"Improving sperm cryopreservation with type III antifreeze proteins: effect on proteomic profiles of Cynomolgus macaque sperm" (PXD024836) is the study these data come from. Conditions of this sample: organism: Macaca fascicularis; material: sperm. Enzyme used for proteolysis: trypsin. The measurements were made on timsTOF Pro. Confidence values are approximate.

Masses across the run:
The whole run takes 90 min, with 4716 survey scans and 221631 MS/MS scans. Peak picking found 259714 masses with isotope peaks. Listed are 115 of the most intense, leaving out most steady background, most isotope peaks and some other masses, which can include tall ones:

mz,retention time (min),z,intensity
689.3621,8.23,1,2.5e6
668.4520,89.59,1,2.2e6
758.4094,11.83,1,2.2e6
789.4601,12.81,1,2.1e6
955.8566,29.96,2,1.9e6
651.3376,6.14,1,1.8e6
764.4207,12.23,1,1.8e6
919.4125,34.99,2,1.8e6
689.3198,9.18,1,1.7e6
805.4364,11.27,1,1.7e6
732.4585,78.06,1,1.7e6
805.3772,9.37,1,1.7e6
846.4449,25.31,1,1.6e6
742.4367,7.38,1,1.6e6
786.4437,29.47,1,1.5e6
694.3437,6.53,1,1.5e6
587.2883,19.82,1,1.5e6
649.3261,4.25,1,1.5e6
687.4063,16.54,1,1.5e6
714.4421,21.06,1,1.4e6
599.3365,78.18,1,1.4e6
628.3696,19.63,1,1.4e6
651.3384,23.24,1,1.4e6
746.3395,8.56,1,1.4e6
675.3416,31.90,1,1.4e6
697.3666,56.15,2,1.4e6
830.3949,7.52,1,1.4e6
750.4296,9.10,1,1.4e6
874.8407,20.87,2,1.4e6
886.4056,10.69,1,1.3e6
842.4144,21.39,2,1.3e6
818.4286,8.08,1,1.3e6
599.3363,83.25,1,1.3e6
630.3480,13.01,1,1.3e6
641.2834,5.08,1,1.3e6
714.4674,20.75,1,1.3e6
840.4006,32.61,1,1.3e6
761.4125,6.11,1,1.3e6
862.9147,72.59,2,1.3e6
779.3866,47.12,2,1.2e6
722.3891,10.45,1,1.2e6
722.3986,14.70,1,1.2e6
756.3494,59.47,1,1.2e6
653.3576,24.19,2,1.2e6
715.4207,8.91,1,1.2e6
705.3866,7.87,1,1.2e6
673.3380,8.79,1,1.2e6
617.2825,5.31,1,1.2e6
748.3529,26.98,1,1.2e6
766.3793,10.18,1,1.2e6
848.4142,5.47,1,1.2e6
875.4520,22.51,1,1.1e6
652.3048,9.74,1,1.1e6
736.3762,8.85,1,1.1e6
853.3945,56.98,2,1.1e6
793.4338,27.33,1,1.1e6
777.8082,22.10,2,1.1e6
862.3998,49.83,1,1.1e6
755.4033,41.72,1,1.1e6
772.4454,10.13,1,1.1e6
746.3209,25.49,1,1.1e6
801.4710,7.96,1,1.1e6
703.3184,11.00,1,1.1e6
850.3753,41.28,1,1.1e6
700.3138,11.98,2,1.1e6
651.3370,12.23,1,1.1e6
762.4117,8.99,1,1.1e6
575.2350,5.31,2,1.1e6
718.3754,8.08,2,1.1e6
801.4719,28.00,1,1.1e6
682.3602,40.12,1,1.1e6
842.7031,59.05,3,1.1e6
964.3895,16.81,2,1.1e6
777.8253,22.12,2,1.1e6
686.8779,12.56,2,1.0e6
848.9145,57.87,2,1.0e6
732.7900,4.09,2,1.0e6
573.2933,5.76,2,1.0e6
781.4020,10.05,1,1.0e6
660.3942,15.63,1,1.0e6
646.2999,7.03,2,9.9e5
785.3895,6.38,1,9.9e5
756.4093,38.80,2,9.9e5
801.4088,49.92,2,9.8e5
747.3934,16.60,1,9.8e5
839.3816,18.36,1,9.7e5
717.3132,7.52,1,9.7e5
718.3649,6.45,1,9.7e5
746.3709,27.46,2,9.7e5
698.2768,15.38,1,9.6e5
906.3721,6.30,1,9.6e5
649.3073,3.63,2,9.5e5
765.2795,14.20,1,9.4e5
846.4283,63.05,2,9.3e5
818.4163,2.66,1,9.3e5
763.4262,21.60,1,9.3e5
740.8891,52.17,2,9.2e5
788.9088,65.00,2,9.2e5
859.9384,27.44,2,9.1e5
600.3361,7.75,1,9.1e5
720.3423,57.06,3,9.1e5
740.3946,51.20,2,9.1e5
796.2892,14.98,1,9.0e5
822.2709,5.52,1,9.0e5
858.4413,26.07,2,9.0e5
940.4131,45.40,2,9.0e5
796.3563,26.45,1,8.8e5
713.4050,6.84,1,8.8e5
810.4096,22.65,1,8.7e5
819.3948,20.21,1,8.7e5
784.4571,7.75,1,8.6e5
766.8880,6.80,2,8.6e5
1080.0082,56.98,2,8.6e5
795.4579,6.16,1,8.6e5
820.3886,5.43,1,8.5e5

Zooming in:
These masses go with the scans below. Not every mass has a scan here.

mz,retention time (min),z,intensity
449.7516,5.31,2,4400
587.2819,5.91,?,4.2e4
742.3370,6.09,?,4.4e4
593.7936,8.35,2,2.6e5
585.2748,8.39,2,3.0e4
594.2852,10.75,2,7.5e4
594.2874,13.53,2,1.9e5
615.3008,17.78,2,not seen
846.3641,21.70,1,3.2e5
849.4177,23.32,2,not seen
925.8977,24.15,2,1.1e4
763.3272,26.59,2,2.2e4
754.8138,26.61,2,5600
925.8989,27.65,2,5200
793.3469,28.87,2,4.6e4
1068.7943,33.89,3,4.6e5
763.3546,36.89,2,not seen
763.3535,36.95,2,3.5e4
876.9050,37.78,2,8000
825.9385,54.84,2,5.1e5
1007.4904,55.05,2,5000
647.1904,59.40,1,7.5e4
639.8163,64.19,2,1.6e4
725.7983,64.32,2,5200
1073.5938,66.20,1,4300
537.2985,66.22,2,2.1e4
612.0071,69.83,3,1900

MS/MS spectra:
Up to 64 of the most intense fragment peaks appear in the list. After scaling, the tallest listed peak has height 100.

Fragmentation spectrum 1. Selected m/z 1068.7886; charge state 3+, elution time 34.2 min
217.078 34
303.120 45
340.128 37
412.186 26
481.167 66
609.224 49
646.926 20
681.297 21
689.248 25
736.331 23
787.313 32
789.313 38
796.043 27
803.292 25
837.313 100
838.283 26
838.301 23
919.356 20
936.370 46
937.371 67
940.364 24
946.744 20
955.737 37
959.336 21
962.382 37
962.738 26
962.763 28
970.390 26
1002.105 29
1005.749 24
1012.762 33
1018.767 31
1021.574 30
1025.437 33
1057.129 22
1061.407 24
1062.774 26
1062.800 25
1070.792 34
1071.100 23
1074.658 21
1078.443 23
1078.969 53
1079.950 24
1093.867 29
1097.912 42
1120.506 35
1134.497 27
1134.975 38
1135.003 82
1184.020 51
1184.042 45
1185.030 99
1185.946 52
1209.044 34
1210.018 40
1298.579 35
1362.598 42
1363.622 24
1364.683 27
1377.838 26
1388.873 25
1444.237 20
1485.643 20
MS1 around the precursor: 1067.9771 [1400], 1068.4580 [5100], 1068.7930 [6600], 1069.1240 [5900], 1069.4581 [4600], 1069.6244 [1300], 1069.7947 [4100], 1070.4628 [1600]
Peptide: unidentified

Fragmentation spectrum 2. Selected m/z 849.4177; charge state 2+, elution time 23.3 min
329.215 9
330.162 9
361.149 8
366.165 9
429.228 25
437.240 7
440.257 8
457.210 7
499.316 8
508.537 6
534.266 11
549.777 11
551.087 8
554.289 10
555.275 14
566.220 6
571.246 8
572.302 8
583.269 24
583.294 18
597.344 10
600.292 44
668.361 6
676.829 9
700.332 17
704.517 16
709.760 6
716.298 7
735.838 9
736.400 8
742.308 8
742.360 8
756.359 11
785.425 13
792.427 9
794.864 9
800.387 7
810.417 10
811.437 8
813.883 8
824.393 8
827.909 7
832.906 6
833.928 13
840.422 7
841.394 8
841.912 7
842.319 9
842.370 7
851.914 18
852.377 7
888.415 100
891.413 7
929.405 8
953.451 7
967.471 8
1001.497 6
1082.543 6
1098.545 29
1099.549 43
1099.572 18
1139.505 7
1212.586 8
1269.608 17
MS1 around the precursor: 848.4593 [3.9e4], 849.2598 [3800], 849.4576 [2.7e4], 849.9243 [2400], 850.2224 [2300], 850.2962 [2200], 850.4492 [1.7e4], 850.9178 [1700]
Peptide: VSLEGNPLPEQSYHK, fairly confident, 90%
Ions assigned: 888.415 y7+ | 600.292 b6+ | 1098.545 y9+ | 429.228 b4+ | 583.269 b6-NH3+ | 1269.608 y11+ | 549.777 y9++ | 534.266 y4+ | 330.162 int(SLE) | 742.308 int(PEQSYH) | 1212.586 y10+ | 840.422 prec-H2O++ | 1001.497 y8+

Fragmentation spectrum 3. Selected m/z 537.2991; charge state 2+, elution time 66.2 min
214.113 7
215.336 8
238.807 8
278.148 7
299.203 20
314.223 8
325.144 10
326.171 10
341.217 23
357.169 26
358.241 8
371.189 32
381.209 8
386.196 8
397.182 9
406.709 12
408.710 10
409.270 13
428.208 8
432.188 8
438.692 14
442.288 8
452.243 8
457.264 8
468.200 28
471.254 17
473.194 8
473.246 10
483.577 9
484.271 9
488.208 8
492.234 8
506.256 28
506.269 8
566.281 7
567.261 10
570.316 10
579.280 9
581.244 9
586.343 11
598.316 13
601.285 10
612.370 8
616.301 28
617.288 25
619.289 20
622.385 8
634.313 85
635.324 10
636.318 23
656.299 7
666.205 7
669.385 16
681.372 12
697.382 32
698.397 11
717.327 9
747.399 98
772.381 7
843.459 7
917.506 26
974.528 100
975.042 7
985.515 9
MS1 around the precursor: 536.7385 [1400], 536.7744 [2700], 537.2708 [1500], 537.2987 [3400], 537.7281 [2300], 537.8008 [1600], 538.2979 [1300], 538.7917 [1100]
Peptide: VGGLLQEVMK, confident, 99%
Ions assigned: 974.528 y9+ | 747.399 y6+ | 634.313 y5+ | 697.382 b7+ | 371.189 int(LQE) | 616.301 y5-H2O+ | 917.506 y8+ | 617.288 y5-NH3+ | 341.217 int(GGLL) | 669.385 a7+ | 484.271 int(LLQE) | 506.269 y4+ | 278.148 y2+ | 843.459 y7-NH3+ | 214.113 b3+

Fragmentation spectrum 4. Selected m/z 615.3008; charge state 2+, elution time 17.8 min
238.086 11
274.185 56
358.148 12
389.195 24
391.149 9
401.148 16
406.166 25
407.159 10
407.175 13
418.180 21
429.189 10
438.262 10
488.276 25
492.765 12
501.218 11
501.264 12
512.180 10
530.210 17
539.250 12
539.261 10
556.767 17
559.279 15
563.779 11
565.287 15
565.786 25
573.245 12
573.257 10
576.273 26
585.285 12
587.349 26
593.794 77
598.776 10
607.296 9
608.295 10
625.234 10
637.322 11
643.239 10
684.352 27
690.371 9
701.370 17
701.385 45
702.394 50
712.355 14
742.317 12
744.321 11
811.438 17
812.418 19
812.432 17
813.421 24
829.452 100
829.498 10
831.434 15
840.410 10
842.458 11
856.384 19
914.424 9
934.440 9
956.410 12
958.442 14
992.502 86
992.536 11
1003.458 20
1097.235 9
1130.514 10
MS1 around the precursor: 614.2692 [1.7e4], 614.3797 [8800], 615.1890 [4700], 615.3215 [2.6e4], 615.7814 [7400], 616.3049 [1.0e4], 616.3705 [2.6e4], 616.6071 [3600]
Peptide: [Carbamyl]-GHYQNVVDVR, fairly confident, 90%
Ions assigned: 829.452 y7+ | 992.502 y8+ | 274.185 y2+ | 701.385 y6+ | 684.352 y6-NH3+ | 587.349 y5+ | 406.166 int(YQN) | 488.276 y4+ | 812.418 y7-NH3+ | 811.438 y7-H2O+ | 556.767 y9-NH3++ | 401.148 b3+ | 565.287 y9++ | 956.410 b8+ | 742.317 b6+ | 625.234 b5-H2O+ | 512.180 b4-NH3+

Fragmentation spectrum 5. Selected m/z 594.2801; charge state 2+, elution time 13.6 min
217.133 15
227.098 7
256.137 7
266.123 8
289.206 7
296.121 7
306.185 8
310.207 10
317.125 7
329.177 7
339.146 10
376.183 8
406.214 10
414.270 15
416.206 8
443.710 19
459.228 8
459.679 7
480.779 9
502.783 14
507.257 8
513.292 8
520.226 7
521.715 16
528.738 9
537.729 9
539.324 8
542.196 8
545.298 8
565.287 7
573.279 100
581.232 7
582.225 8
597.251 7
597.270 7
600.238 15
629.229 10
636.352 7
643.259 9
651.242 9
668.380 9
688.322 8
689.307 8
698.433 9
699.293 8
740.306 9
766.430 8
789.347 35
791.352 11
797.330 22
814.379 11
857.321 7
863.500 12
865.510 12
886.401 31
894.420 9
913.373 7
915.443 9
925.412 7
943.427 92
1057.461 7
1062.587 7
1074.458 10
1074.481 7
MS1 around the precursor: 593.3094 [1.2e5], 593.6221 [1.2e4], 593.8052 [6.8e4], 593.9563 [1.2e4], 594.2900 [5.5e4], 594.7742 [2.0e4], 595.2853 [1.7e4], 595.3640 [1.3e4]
Peptide: LMGPTDPEEAK, fairly confident, 85%
Ions assigned: 573.279 y5+ | 943.427 y9+ | 789.347 y7+ | 886.401 y8+ | 443.710 y8++ | 217.133 a2+ | 528.738 y10-H2O++ | 537.729 y10++ | 688.322 y6+ | 1074.481 y10+ | 597.270 b6-H2O+ | 925.412 y9-H2O+ | 329.177 y3-H2O+ | 1057.461 y10-NH3+

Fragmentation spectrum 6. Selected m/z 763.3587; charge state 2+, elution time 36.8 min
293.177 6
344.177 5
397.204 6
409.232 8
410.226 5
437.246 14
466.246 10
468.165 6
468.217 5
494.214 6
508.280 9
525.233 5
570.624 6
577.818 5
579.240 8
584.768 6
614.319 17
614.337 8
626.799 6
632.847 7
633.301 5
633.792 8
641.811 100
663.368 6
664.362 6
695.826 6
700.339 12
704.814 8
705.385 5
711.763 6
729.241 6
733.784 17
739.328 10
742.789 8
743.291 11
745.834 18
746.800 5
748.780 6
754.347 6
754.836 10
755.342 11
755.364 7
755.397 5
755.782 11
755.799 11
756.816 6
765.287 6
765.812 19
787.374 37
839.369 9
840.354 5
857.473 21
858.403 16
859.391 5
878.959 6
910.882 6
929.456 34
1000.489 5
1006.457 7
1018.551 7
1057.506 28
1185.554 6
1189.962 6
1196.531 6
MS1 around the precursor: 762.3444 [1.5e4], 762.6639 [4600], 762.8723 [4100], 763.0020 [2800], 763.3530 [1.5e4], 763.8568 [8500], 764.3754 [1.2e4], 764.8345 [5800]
Peptide: ENPQQAASSFGPHR, fairly confident, 90%
Ions assigned: 641.811 y12++ | 787.374 y7+ | 929.456 y9+ | 1057.506 y10+ | 858.403 y8+ | 700.339 y6+ | 755.342 prec-NH3++ 13C | 754.836 prec-NH3++ | 739.328 b7+ | 466.246 y4+ | 579.240 b5-H2O+ | 754.347 prec-H2O++ | 584.768 y11-NH3++ | 1196.531 b12-H2O+ | 1185.554 y11+ | 633.301 y12-NH3++ | 468.217 int(NPQQ)

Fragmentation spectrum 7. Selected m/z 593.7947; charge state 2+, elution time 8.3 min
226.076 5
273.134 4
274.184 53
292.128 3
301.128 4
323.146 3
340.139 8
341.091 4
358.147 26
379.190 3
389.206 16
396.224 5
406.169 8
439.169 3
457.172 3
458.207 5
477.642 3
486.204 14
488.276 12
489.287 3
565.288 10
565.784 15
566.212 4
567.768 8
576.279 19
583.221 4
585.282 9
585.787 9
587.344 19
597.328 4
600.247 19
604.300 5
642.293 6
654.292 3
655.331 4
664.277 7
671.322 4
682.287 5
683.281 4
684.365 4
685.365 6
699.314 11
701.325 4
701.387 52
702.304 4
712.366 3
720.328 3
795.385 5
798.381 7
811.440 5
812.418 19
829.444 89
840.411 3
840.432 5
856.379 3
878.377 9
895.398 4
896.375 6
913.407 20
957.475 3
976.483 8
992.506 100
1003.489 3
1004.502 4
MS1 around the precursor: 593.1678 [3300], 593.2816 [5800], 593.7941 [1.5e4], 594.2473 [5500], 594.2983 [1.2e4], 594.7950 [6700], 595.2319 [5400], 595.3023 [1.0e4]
Compared with scan 4, this peptide measures about 43.01 Da lighter. The peaks in common include that scan's y2+, y4+, y5+, y6+, y7+, y8+ and y9++. Shifted by that mass: that scan's b6+ to 699.314, b8+ to 913.407.
Peptide: GHYQNVVDVR, confident, 99%
Ions assigned: 992.506 y8+ | 829.444 y7+ | 274.184 y2+ | 701.387 y6+ | 358.147 b3+ | 913.407 b8+ | 812.418 y7-NH3+ | 600.247 b5+ | 587.344 y5+ | 486.204 b4+ | 488.276 y4+ | 699.314 b6+ | 565.288 y9++ | 585.787 prec-NH3++ 13C | 585.282 prec-NH3++ | 406.169 int(YQN) | 340.139 b3-H2O+ | 798.381 b7+ | 896.375 b8-NH3+ | 682.287 b6-NH3+ | 458.207 a4+ | 811.440 y7-H2O+ | 684.365 y6-NH3+ | 671.322 a6+ | 301.128 int(HY) | 273.134 int(HY-CO) | 895.398 b8-H2O+ | 583.221 b5-NH3+ | 292.128 int(YQ)

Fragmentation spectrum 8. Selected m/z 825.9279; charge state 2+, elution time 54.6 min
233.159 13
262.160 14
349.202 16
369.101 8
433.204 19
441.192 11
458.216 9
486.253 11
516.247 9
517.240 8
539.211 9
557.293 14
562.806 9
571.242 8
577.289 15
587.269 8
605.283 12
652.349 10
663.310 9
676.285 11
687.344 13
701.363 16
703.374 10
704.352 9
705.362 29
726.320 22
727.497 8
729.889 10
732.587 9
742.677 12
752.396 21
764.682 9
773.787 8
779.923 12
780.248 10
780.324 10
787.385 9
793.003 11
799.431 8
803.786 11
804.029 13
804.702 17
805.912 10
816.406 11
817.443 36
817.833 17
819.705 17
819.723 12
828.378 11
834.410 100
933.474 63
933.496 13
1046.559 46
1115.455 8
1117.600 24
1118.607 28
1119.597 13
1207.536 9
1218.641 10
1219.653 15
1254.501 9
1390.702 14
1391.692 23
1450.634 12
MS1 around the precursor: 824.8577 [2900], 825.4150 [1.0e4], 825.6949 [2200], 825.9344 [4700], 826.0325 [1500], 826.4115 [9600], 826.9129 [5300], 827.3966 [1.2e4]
Peptide: FLGDTALVENLETTK, confident, 99%
Ions assigned: 834.410 y7+ | 1046.559 y9+ | 817.443 b8+ | 705.362 y6+ | 1118.607 y10+ 13C | 1117.600 y10+ | 752.396 y14++ | 433.204 b4+ | 349.202 y3+ | 577.289 a6+ | 1219.653 y11+ 13C | 1390.702 y13+ | 233.159 a2+ | 687.344 y13-NH3++ | 933.496 y8+ | 605.283 b6+ | 816.406 y7-H2O+ | 1218.641 y11+ | 516.247 b5-H2O+ | 799.431 b8-H2O+ | 587.269 b6-H2O+

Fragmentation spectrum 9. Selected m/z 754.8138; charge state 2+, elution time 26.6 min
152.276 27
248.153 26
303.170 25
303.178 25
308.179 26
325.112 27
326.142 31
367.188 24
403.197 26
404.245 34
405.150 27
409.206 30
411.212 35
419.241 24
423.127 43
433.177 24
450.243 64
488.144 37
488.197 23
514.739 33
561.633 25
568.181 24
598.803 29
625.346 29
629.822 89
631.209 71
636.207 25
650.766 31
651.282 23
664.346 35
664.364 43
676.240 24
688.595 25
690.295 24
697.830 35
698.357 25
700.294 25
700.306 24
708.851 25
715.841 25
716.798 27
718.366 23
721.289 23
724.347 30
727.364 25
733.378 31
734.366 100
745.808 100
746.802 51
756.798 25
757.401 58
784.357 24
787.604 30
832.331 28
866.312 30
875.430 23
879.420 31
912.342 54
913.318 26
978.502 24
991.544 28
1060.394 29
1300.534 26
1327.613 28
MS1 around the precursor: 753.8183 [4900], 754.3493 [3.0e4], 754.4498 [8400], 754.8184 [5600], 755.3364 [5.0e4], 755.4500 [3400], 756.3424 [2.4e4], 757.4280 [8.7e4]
Peptide: [Gln->pyro-Glu]-QPFC[Carbamidomethyl]DGSHFFQR, confident, 99%
Ions assigned: 734.366 y5+ | 745.808 prec-H2O++ | 631.209 b5+ | 450.243 y3+ | 912.342 b8+ | 411.212 y6++ | 650.766 y10++ | 1300.534 y10+ | 303.178 y2+ | 690.295 y11-H2O++

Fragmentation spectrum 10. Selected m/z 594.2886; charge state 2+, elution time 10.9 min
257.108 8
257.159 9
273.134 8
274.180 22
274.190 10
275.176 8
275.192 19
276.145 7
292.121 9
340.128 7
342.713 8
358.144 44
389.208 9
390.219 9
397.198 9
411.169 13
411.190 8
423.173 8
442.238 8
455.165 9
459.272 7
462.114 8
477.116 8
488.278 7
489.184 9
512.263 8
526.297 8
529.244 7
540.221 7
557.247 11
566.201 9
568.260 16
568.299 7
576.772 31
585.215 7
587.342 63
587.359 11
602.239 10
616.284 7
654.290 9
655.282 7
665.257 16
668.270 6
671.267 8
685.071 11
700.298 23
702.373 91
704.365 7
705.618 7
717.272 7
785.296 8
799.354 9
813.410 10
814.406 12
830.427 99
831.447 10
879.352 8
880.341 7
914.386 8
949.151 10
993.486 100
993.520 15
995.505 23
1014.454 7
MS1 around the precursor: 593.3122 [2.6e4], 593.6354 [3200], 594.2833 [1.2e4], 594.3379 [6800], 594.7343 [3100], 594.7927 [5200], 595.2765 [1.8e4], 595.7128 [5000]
Against scan 7, the neutral mass is about 0.99 Da heavier. Shared peaks include that scan's b3+, y2+ and y4+. Shifted by that mass: scan 7's b6+ to 700.298, b7+ to 799.354, b8+ to 914.386, y6+ to 702.373, y7+ to 830.427.
Peptide: GHYQN[Deamidated]VVDVR, confident, 98%
Ions assigned: 993.486 y8+ | 830.427 y7+ | 702.373 y6+ | 358.144 b3+ | 700.298 b6+ | 587.359 y5+ | 274.190 y2+ | 813.410 y7-NH3+ | 292.121 b5-H2O++ | 257.159 y2-NH3+ | 389.208 y3+ | 799.354 b7+ | 914.386 b8+ | 488.278 y4+

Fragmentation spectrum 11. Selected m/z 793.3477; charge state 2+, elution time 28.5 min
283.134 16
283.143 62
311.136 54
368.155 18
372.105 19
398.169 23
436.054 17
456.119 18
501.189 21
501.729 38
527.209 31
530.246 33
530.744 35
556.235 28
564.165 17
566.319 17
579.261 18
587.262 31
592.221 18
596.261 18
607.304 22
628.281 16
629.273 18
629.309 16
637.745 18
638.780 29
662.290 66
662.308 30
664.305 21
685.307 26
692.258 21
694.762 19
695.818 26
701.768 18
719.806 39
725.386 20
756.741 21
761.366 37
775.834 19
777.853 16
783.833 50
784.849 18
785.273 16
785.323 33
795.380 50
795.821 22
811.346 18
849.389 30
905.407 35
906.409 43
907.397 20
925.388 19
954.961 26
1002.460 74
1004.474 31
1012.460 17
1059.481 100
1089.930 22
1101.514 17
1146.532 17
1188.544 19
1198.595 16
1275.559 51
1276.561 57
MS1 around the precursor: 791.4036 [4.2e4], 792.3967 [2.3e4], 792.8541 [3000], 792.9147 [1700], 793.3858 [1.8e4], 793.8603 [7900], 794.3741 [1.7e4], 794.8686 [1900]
Peptide: FYSEGPGSVGDDLDK, confident, 99%
Ions assigned: 1059.481 y11+ | 1002.460 y10+ | 283.143 a2+ | 1276.561 y13+ 13C | 311.136 b2+ | 1275.559 y13+ | 906.409 b9-H2O+ | 719.806 y14++ | 501.729 y10++ | 761.366 y7+ | 905.407 y9+ | 530.744 y11++ 13C | 530.246 y11++ | 587.262 y5-H2O+ | 527.209 b4+ | 662.308 y6+ | 398.169 b3+ | 1188.544 y12+ | 784.849 prec-NH3++ | 629.273 y13-H2O++

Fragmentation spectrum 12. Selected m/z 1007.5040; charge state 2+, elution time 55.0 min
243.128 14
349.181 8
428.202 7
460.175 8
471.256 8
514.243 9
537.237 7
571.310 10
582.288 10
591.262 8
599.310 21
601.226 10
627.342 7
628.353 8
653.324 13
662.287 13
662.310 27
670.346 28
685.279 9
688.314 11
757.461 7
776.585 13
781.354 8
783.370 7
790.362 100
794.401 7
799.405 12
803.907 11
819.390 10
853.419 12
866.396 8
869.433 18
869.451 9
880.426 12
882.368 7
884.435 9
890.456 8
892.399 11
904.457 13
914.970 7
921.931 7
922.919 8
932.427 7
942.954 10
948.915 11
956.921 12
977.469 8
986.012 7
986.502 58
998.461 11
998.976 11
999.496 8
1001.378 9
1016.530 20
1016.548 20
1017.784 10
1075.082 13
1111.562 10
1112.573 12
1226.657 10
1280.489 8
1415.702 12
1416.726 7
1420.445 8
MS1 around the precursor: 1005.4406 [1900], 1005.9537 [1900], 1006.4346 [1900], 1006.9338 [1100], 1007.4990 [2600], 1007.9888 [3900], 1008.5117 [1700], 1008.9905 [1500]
Peptide: ANLEK[Carbamyl]AQAELLGAADEATR, tentative, 40%
Ions assigned: 790.362 y8+ | 670.346 b6+ | 662.310 y6+ | 599.310 b5+ | 1016.530 y10+ | 653.324 b6-NH3+ | 1112.573 b10+ 13C | 1415.702 y14+ | 998.976 prec-NH3++ | 1111.562 b10+ | 582.288 b5-NH3+ | 869.451 b8+ | 999.496 y10-NH3+ | 591.262 y5+ | 914.970 y17++

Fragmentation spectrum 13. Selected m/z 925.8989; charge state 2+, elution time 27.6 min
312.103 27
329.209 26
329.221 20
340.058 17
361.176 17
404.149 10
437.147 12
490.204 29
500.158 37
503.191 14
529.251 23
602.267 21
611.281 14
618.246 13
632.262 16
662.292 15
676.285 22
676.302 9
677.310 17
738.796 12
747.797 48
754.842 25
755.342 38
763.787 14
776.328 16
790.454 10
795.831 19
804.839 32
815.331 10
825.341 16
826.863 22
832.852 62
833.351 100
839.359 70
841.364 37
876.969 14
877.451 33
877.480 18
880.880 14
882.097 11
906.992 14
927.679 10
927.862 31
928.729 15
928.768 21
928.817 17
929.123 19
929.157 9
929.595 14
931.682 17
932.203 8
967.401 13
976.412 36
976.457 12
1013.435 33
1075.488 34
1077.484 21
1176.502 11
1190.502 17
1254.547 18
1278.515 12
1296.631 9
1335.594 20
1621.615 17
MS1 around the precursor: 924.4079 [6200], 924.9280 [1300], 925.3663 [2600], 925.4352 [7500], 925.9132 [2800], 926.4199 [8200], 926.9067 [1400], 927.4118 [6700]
Peptide: SVGIC[Carbamidomethyl]GSDVHYWEEGR, confident, 99%
Ions assigned: 833.351 y14++ 13C | 839.359 y6+ | 832.852 y14++ | 747.797 y12++ | 976.412 y7+ | 1075.488 y8+ | 529.251 y8-H2O++ | 795.831 y13-NH3++ | 361.176 y3+ | 1190.502 y9+ | 776.328 b8+ | 738.796 y12-H2O++ | 676.302 y5+

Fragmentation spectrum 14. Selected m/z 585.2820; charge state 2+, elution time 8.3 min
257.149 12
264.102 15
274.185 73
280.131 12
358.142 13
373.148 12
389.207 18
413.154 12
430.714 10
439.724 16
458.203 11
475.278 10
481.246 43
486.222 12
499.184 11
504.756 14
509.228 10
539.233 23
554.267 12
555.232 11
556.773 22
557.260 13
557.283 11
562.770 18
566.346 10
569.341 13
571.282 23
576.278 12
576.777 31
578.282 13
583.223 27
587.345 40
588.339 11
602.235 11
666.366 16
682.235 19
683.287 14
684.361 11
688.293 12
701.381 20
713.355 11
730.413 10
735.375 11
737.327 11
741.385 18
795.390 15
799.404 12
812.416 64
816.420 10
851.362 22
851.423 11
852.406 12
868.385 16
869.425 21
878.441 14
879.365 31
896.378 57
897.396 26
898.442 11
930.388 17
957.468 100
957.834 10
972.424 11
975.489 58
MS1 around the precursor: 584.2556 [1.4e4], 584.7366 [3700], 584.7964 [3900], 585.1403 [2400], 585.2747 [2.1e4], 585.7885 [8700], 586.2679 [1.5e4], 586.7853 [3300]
Compared with scan 7, this peptide measures about 17.03 Da lighter. Recurring here: that scan's b3+, y2+, y5+ and y6+. Moved by the same mass, divided by the ion's charge: scan 7's b5+ to 583.223, b8+ to 896.378, y7+ to 812.416, y8+ to 975.489, y9++ to 556.773.
Peptide: GHYQ[Ammonia-loss]NVVDVR, tentative, 55% / GHYQN[Ammonia-loss]VVDVR, doubtful, 20%
These differ only in where the modification sits.
Ions assigned for the first candidate: 957.468 y8-H2O+ | 274.185 y2+ | 812.416 y7+ | 975.489 y8+ | 896.378 b8+ | 587.345 y5+ | 879.365 b8-NH3+ | 576.777 prec-NH3++ | 583.223 b5+ | 556.773 y9++ | 701.381 y6+ | 389.207 y3+ | 868.385 a8+ | 795.390 y7-NH3+ | 358.142 b3+ | 569.341 y5-H2O+ | 576.278 prec-H2O++ | 684.361 y6-NH3+

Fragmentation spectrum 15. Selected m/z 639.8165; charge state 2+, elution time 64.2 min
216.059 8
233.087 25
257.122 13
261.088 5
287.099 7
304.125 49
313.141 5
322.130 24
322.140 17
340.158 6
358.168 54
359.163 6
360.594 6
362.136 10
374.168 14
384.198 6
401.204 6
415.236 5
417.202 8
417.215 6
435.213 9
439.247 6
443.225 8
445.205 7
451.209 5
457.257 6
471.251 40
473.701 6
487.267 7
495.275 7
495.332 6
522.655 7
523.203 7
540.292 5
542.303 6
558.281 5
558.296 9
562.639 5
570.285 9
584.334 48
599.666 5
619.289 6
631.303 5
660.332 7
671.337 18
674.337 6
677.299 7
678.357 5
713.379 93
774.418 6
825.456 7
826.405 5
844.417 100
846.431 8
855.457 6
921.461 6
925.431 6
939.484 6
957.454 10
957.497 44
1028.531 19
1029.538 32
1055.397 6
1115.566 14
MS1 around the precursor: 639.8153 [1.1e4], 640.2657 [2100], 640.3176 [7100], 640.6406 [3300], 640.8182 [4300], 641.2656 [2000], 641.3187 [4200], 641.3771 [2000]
Peptide: YSALMELLTTH, confident, 99%
Ions assigned: 844.417 y7+ | 713.379 y6+ | 358.168 y3+ | 304.125 b3-H2O+ | 584.334 y5+ | 957.497 y8+ | 471.251 y4+ | 233.087 b2-H2O+ | 1028.531 y9+ | 322.140 b3+ | 374.168 int(LME) | 1115.566 y10+ | 257.122 y2+ | 435.213 b4+ | 677.299 b6-H2O+ | 445.205 int(ALME) | 340.158 y3-H2O+ | 939.484 y8-H2O+ | 921.461 b8+ | 417.215 b4-H2O+ | 457.257 int(ELLT) | 826.405 y7-H2O+ | 631.303 prec-NH3++ | 261.088 int(ME) | 558.281 y10++

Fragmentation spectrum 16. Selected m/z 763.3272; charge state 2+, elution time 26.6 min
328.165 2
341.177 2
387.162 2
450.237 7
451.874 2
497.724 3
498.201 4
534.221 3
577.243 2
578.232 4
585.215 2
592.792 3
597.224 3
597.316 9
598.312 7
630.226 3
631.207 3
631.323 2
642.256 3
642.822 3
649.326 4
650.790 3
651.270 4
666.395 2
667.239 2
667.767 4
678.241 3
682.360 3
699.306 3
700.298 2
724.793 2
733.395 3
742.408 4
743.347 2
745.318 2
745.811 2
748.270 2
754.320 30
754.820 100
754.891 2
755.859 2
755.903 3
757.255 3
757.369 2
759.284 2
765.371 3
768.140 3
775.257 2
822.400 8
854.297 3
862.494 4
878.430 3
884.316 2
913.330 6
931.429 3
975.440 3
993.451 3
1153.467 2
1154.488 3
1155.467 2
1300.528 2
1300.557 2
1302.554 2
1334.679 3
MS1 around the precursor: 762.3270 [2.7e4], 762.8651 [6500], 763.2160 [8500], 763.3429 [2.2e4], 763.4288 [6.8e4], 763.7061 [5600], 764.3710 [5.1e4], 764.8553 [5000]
Peptide: QPFC[Carbamidomethyl]DGSHFFQR, confident, 99%
Ions assigned: 754.820 prec-NH3++ | 754.320 prec-H2O++ | 597.316 y4+ | 667.767 b11-NH3++ | 630.226 b5-H2O+ | 699.306 y11++ | 993.451 y8+ | 631.207 b5-NH3+ | 975.440 y8-H2O+ | 642.256 y10-NH3++ | 878.430 y7+ | 650.790 y10++ | 775.257 b7-NH3+ | 1300.557 y10+ | 577.243 y9++ | 1153.467 y9+

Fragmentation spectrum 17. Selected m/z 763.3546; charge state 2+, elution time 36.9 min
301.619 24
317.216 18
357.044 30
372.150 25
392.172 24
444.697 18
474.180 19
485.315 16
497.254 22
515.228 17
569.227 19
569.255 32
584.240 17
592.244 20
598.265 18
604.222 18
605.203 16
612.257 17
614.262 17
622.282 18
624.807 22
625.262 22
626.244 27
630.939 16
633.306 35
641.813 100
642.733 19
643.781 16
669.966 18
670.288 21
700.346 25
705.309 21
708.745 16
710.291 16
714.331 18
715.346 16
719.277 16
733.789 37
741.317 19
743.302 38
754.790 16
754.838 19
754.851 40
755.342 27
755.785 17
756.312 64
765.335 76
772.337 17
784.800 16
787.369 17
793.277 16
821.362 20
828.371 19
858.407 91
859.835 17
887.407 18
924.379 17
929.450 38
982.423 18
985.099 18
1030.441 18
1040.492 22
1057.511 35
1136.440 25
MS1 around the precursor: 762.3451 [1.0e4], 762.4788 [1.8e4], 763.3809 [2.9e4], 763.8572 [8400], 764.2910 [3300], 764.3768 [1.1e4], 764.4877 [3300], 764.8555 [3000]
The same precursor as scan 6 and at about the same time. The peaks in common include scan 6's y6+, y7+, y8+, y9+, y10+ and y12++.
Peptide: ENPQQAASSFGPHR, fairly confident, 85%
Ions assigned: 641.813 y12++ | 858.407 y8+ | 754.851 prec-NH3++ | 929.450 y9+ | 1057.511 y10+ | 633.306 y12-NH3++ | 700.346 y6+ | 1040.492 y10-NH3+ | 787.369 y7+

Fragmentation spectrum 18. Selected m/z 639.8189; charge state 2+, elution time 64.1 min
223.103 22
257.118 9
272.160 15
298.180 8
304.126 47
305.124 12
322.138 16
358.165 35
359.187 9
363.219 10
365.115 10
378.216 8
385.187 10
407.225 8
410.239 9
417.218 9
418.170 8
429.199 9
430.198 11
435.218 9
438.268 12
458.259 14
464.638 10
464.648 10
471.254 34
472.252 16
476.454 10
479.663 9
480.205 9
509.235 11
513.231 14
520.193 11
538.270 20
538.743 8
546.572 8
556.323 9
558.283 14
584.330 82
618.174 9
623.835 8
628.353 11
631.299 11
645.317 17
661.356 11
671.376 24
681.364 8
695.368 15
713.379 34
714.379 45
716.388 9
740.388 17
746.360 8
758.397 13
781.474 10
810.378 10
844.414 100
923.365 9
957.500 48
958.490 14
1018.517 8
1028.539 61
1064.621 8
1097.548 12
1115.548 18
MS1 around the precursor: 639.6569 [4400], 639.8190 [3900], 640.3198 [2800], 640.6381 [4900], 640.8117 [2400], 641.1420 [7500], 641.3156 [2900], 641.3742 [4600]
The same precursor as scan 15 and at about the same time. The peaks in common include that scan's y4+, y5+, y6+, y7+, y8+, y9+, y10+ and y10++.
Peptide: YSALMELLTTH, confident, 99%
Ions assigned: 844.414 y7+ | 584.330 y5+ | 1028.539 y9+ | 957.500 y8+ | 304.126 b3-H2O+ | 358.165 y3+ | 713.379 y6+ | 471.254 y4+ | 223.103 a2+ | 1115.548 y10+ | 322.138 b3+ | 695.368 y6-H2O+ | 272.160 int(SAL) | 558.283 y10++ | 1097.548 y10-H2O+ | 631.299 prec-NH3++ | 257.118 y2+ | 417.218 b4-H2O+ | 435.218 b4+ | 407.225 a4+

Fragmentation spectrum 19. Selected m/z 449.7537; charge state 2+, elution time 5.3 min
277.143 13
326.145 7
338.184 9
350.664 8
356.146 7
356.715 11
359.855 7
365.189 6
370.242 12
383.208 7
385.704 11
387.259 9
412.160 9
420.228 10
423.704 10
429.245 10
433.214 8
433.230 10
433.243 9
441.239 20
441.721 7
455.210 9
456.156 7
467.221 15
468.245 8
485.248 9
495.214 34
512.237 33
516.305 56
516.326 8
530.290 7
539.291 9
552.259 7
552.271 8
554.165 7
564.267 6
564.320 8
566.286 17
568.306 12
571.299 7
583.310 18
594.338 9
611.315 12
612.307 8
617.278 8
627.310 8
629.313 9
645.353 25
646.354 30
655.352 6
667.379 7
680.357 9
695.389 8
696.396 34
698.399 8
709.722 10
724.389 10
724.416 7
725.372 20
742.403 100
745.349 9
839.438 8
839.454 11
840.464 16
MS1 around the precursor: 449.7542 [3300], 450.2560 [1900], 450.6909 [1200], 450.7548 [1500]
Peptide: RPEEVLR, confident, 99%
Ions assigned: 742.403 y6+ | 516.305 y4+ | 696.396 a6+ | 495.214 b4-NH3+ | 512.237 b4+ | 645.353 y5+ | 441.239 prec-NH3++ | 725.372 y6-NH3+ | 611.315 b5+ | 370.242 y3-NH3+ | 724.389 b6+ | 455.210 int(PEEV) | 383.208 b3+ | 365.189 b3-H2O+

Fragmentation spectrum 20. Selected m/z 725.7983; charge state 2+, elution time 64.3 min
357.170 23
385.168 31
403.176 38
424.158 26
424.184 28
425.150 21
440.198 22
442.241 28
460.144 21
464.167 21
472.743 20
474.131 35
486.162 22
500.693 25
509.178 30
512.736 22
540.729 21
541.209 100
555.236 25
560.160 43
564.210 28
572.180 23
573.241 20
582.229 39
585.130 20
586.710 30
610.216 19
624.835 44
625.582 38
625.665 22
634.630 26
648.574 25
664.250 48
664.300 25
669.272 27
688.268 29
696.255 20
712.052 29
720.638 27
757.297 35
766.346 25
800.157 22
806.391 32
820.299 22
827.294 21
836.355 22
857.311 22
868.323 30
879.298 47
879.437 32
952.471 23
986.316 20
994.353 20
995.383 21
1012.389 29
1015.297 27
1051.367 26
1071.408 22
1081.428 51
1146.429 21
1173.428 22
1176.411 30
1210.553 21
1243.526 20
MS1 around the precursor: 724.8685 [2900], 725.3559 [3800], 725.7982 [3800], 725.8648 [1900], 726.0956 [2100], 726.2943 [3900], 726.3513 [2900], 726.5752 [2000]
Peptide: SVTDC[Carbamidomethyl]TSNFC[Carbamidomethyl]LF, doubtful, 35%
Ions assigned: 664.250 b6+ | 403.176 b4+ | 385.168 b4-H2O+ | 1012.389 b9+ | 995.383 b9-NH3+ | 1146.429 y9-NH3+

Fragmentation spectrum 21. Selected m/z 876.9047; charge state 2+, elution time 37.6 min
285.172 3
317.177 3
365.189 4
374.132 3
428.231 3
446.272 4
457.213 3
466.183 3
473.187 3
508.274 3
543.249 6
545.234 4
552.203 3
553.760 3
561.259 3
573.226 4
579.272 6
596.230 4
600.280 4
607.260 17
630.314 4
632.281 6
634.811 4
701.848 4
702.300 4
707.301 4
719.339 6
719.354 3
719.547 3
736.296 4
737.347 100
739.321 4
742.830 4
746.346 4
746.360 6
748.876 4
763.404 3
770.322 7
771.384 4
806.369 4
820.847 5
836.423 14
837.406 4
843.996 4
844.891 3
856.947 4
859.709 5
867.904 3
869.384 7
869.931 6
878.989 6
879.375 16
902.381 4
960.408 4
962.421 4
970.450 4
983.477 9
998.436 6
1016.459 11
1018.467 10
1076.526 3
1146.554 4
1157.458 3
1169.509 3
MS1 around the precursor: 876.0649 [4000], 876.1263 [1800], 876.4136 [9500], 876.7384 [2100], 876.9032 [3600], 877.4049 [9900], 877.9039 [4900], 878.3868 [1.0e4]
Peptide: FDSSGIYFVPPSGDHK, fairly confident, 90%
Ions assigned: 737.347 y7+ | 607.260 b6+ | 836.423 y8+ | 1016.459 b9+ | 983.477 y9+ | 770.322 b7+ | 998.436 b9-H2O+ | 579.272 a6+ | 543.249 y5+ | 630.314 y11++ | 1146.554 y10+ | 867.904 prec-H2O++ | 719.354 y7-H2O+

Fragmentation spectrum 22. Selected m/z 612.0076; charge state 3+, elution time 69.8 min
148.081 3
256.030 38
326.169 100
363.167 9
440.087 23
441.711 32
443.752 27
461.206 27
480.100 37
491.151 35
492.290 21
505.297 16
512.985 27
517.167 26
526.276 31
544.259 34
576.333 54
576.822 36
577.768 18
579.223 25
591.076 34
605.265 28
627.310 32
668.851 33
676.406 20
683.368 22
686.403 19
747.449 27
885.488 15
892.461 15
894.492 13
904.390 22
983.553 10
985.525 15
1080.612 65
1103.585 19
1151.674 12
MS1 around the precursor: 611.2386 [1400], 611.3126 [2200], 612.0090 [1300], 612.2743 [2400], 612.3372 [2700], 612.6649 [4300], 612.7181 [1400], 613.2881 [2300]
Peptide: PIDFPIAPVHAVSMVLK, leaning, 75%
Ions assigned: 326.169 b3+ | 1080.612 y10+ | 576.333 y11++ | 747.449 y7+ | 683.368 b6+ | 492.290 y9++ | 676.406 y6+ | 1151.674 y11+ | 983.553 y9+

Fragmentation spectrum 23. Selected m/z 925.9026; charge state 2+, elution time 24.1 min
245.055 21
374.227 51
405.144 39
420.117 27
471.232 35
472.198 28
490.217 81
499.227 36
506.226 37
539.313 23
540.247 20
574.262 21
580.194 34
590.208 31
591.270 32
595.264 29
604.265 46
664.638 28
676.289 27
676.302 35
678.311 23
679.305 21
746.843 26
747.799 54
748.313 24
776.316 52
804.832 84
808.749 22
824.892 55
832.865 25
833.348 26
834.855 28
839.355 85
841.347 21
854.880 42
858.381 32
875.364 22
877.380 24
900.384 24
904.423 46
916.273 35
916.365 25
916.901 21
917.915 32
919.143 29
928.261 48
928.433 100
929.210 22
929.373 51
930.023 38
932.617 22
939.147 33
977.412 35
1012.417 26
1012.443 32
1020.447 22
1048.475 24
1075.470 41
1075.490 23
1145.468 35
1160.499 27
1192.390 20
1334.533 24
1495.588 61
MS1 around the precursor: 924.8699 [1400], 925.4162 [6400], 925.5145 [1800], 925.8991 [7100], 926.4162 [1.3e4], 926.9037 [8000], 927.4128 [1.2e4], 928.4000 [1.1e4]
The same precursor as scan 13, but 4 min earlier. Shared peaks include scan 13's b8+, y5+, y6+, y8+, y12++ and y14++.
Peptide: SVGIC[Carbamidomethyl]GSDVHYWEEGR, leaning, 75%
Ions assigned: 839.355 y6+ | 490.217 y4+ | 747.799 y12++ | 776.316 b8+ | 499.227 b5-H2O+ | 676.302 y5+ | 1012.443 b10+ | 420.117 int(C[Carbamidomethyl]GSD) | 832.865 y14++ | 1075.490 y8+ | 574.262 b6+ | 916.901 prec-H2O++

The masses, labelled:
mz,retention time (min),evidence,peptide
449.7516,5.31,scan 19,RPEEVLR
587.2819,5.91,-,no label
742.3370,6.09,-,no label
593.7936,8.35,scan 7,GHYQNVVDVR
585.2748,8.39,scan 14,GHYQ[Ammonia-loss]NVVDVR (uncertain)
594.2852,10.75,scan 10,GHYQN[Deamidated]VVDVR
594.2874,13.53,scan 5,LMGPTDPEEAK
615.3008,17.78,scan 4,[Carbamyl]-GHYQNVVDVR
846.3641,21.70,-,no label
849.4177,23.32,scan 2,VSLEGNPLPEQSYHK
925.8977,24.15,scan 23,SVGIC[Carbamidomethyl]GSDVHYWEEGR (uncertain)
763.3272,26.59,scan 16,QPFC[Carbamidomethyl]DGSHFFQR
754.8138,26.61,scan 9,[Gln->pyro-Glu]-QPFC[Carbamidomethyl]DGSHFFQR
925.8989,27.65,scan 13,SVGIC[Carbamidomethyl]GSDVHYWEEGR
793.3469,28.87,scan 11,FYSEGPGSVGDDLDK
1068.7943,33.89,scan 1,no label
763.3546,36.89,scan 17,ENPQQAASSFGPHR
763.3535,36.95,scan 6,ENPQQAASSFGPHR
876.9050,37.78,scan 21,FDSSGIYFVPPSGDHK
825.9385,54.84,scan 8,FLGDTALVENLETTK
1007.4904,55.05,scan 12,ANLEK[Carbamyl]AQAELLGAADEATR (only a guess)
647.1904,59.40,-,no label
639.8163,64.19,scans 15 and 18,YSALMELLTTH
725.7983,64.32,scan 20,SVTDC[Carbamidomethyl]TSNFC[Carbamidomethyl]LF (only a guess)
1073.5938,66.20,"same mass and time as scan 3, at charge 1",VGGLLQEVMK
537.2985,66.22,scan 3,VGGLLQEVMK
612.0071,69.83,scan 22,PIDFPIAPVHAVSMVLK (uncertain)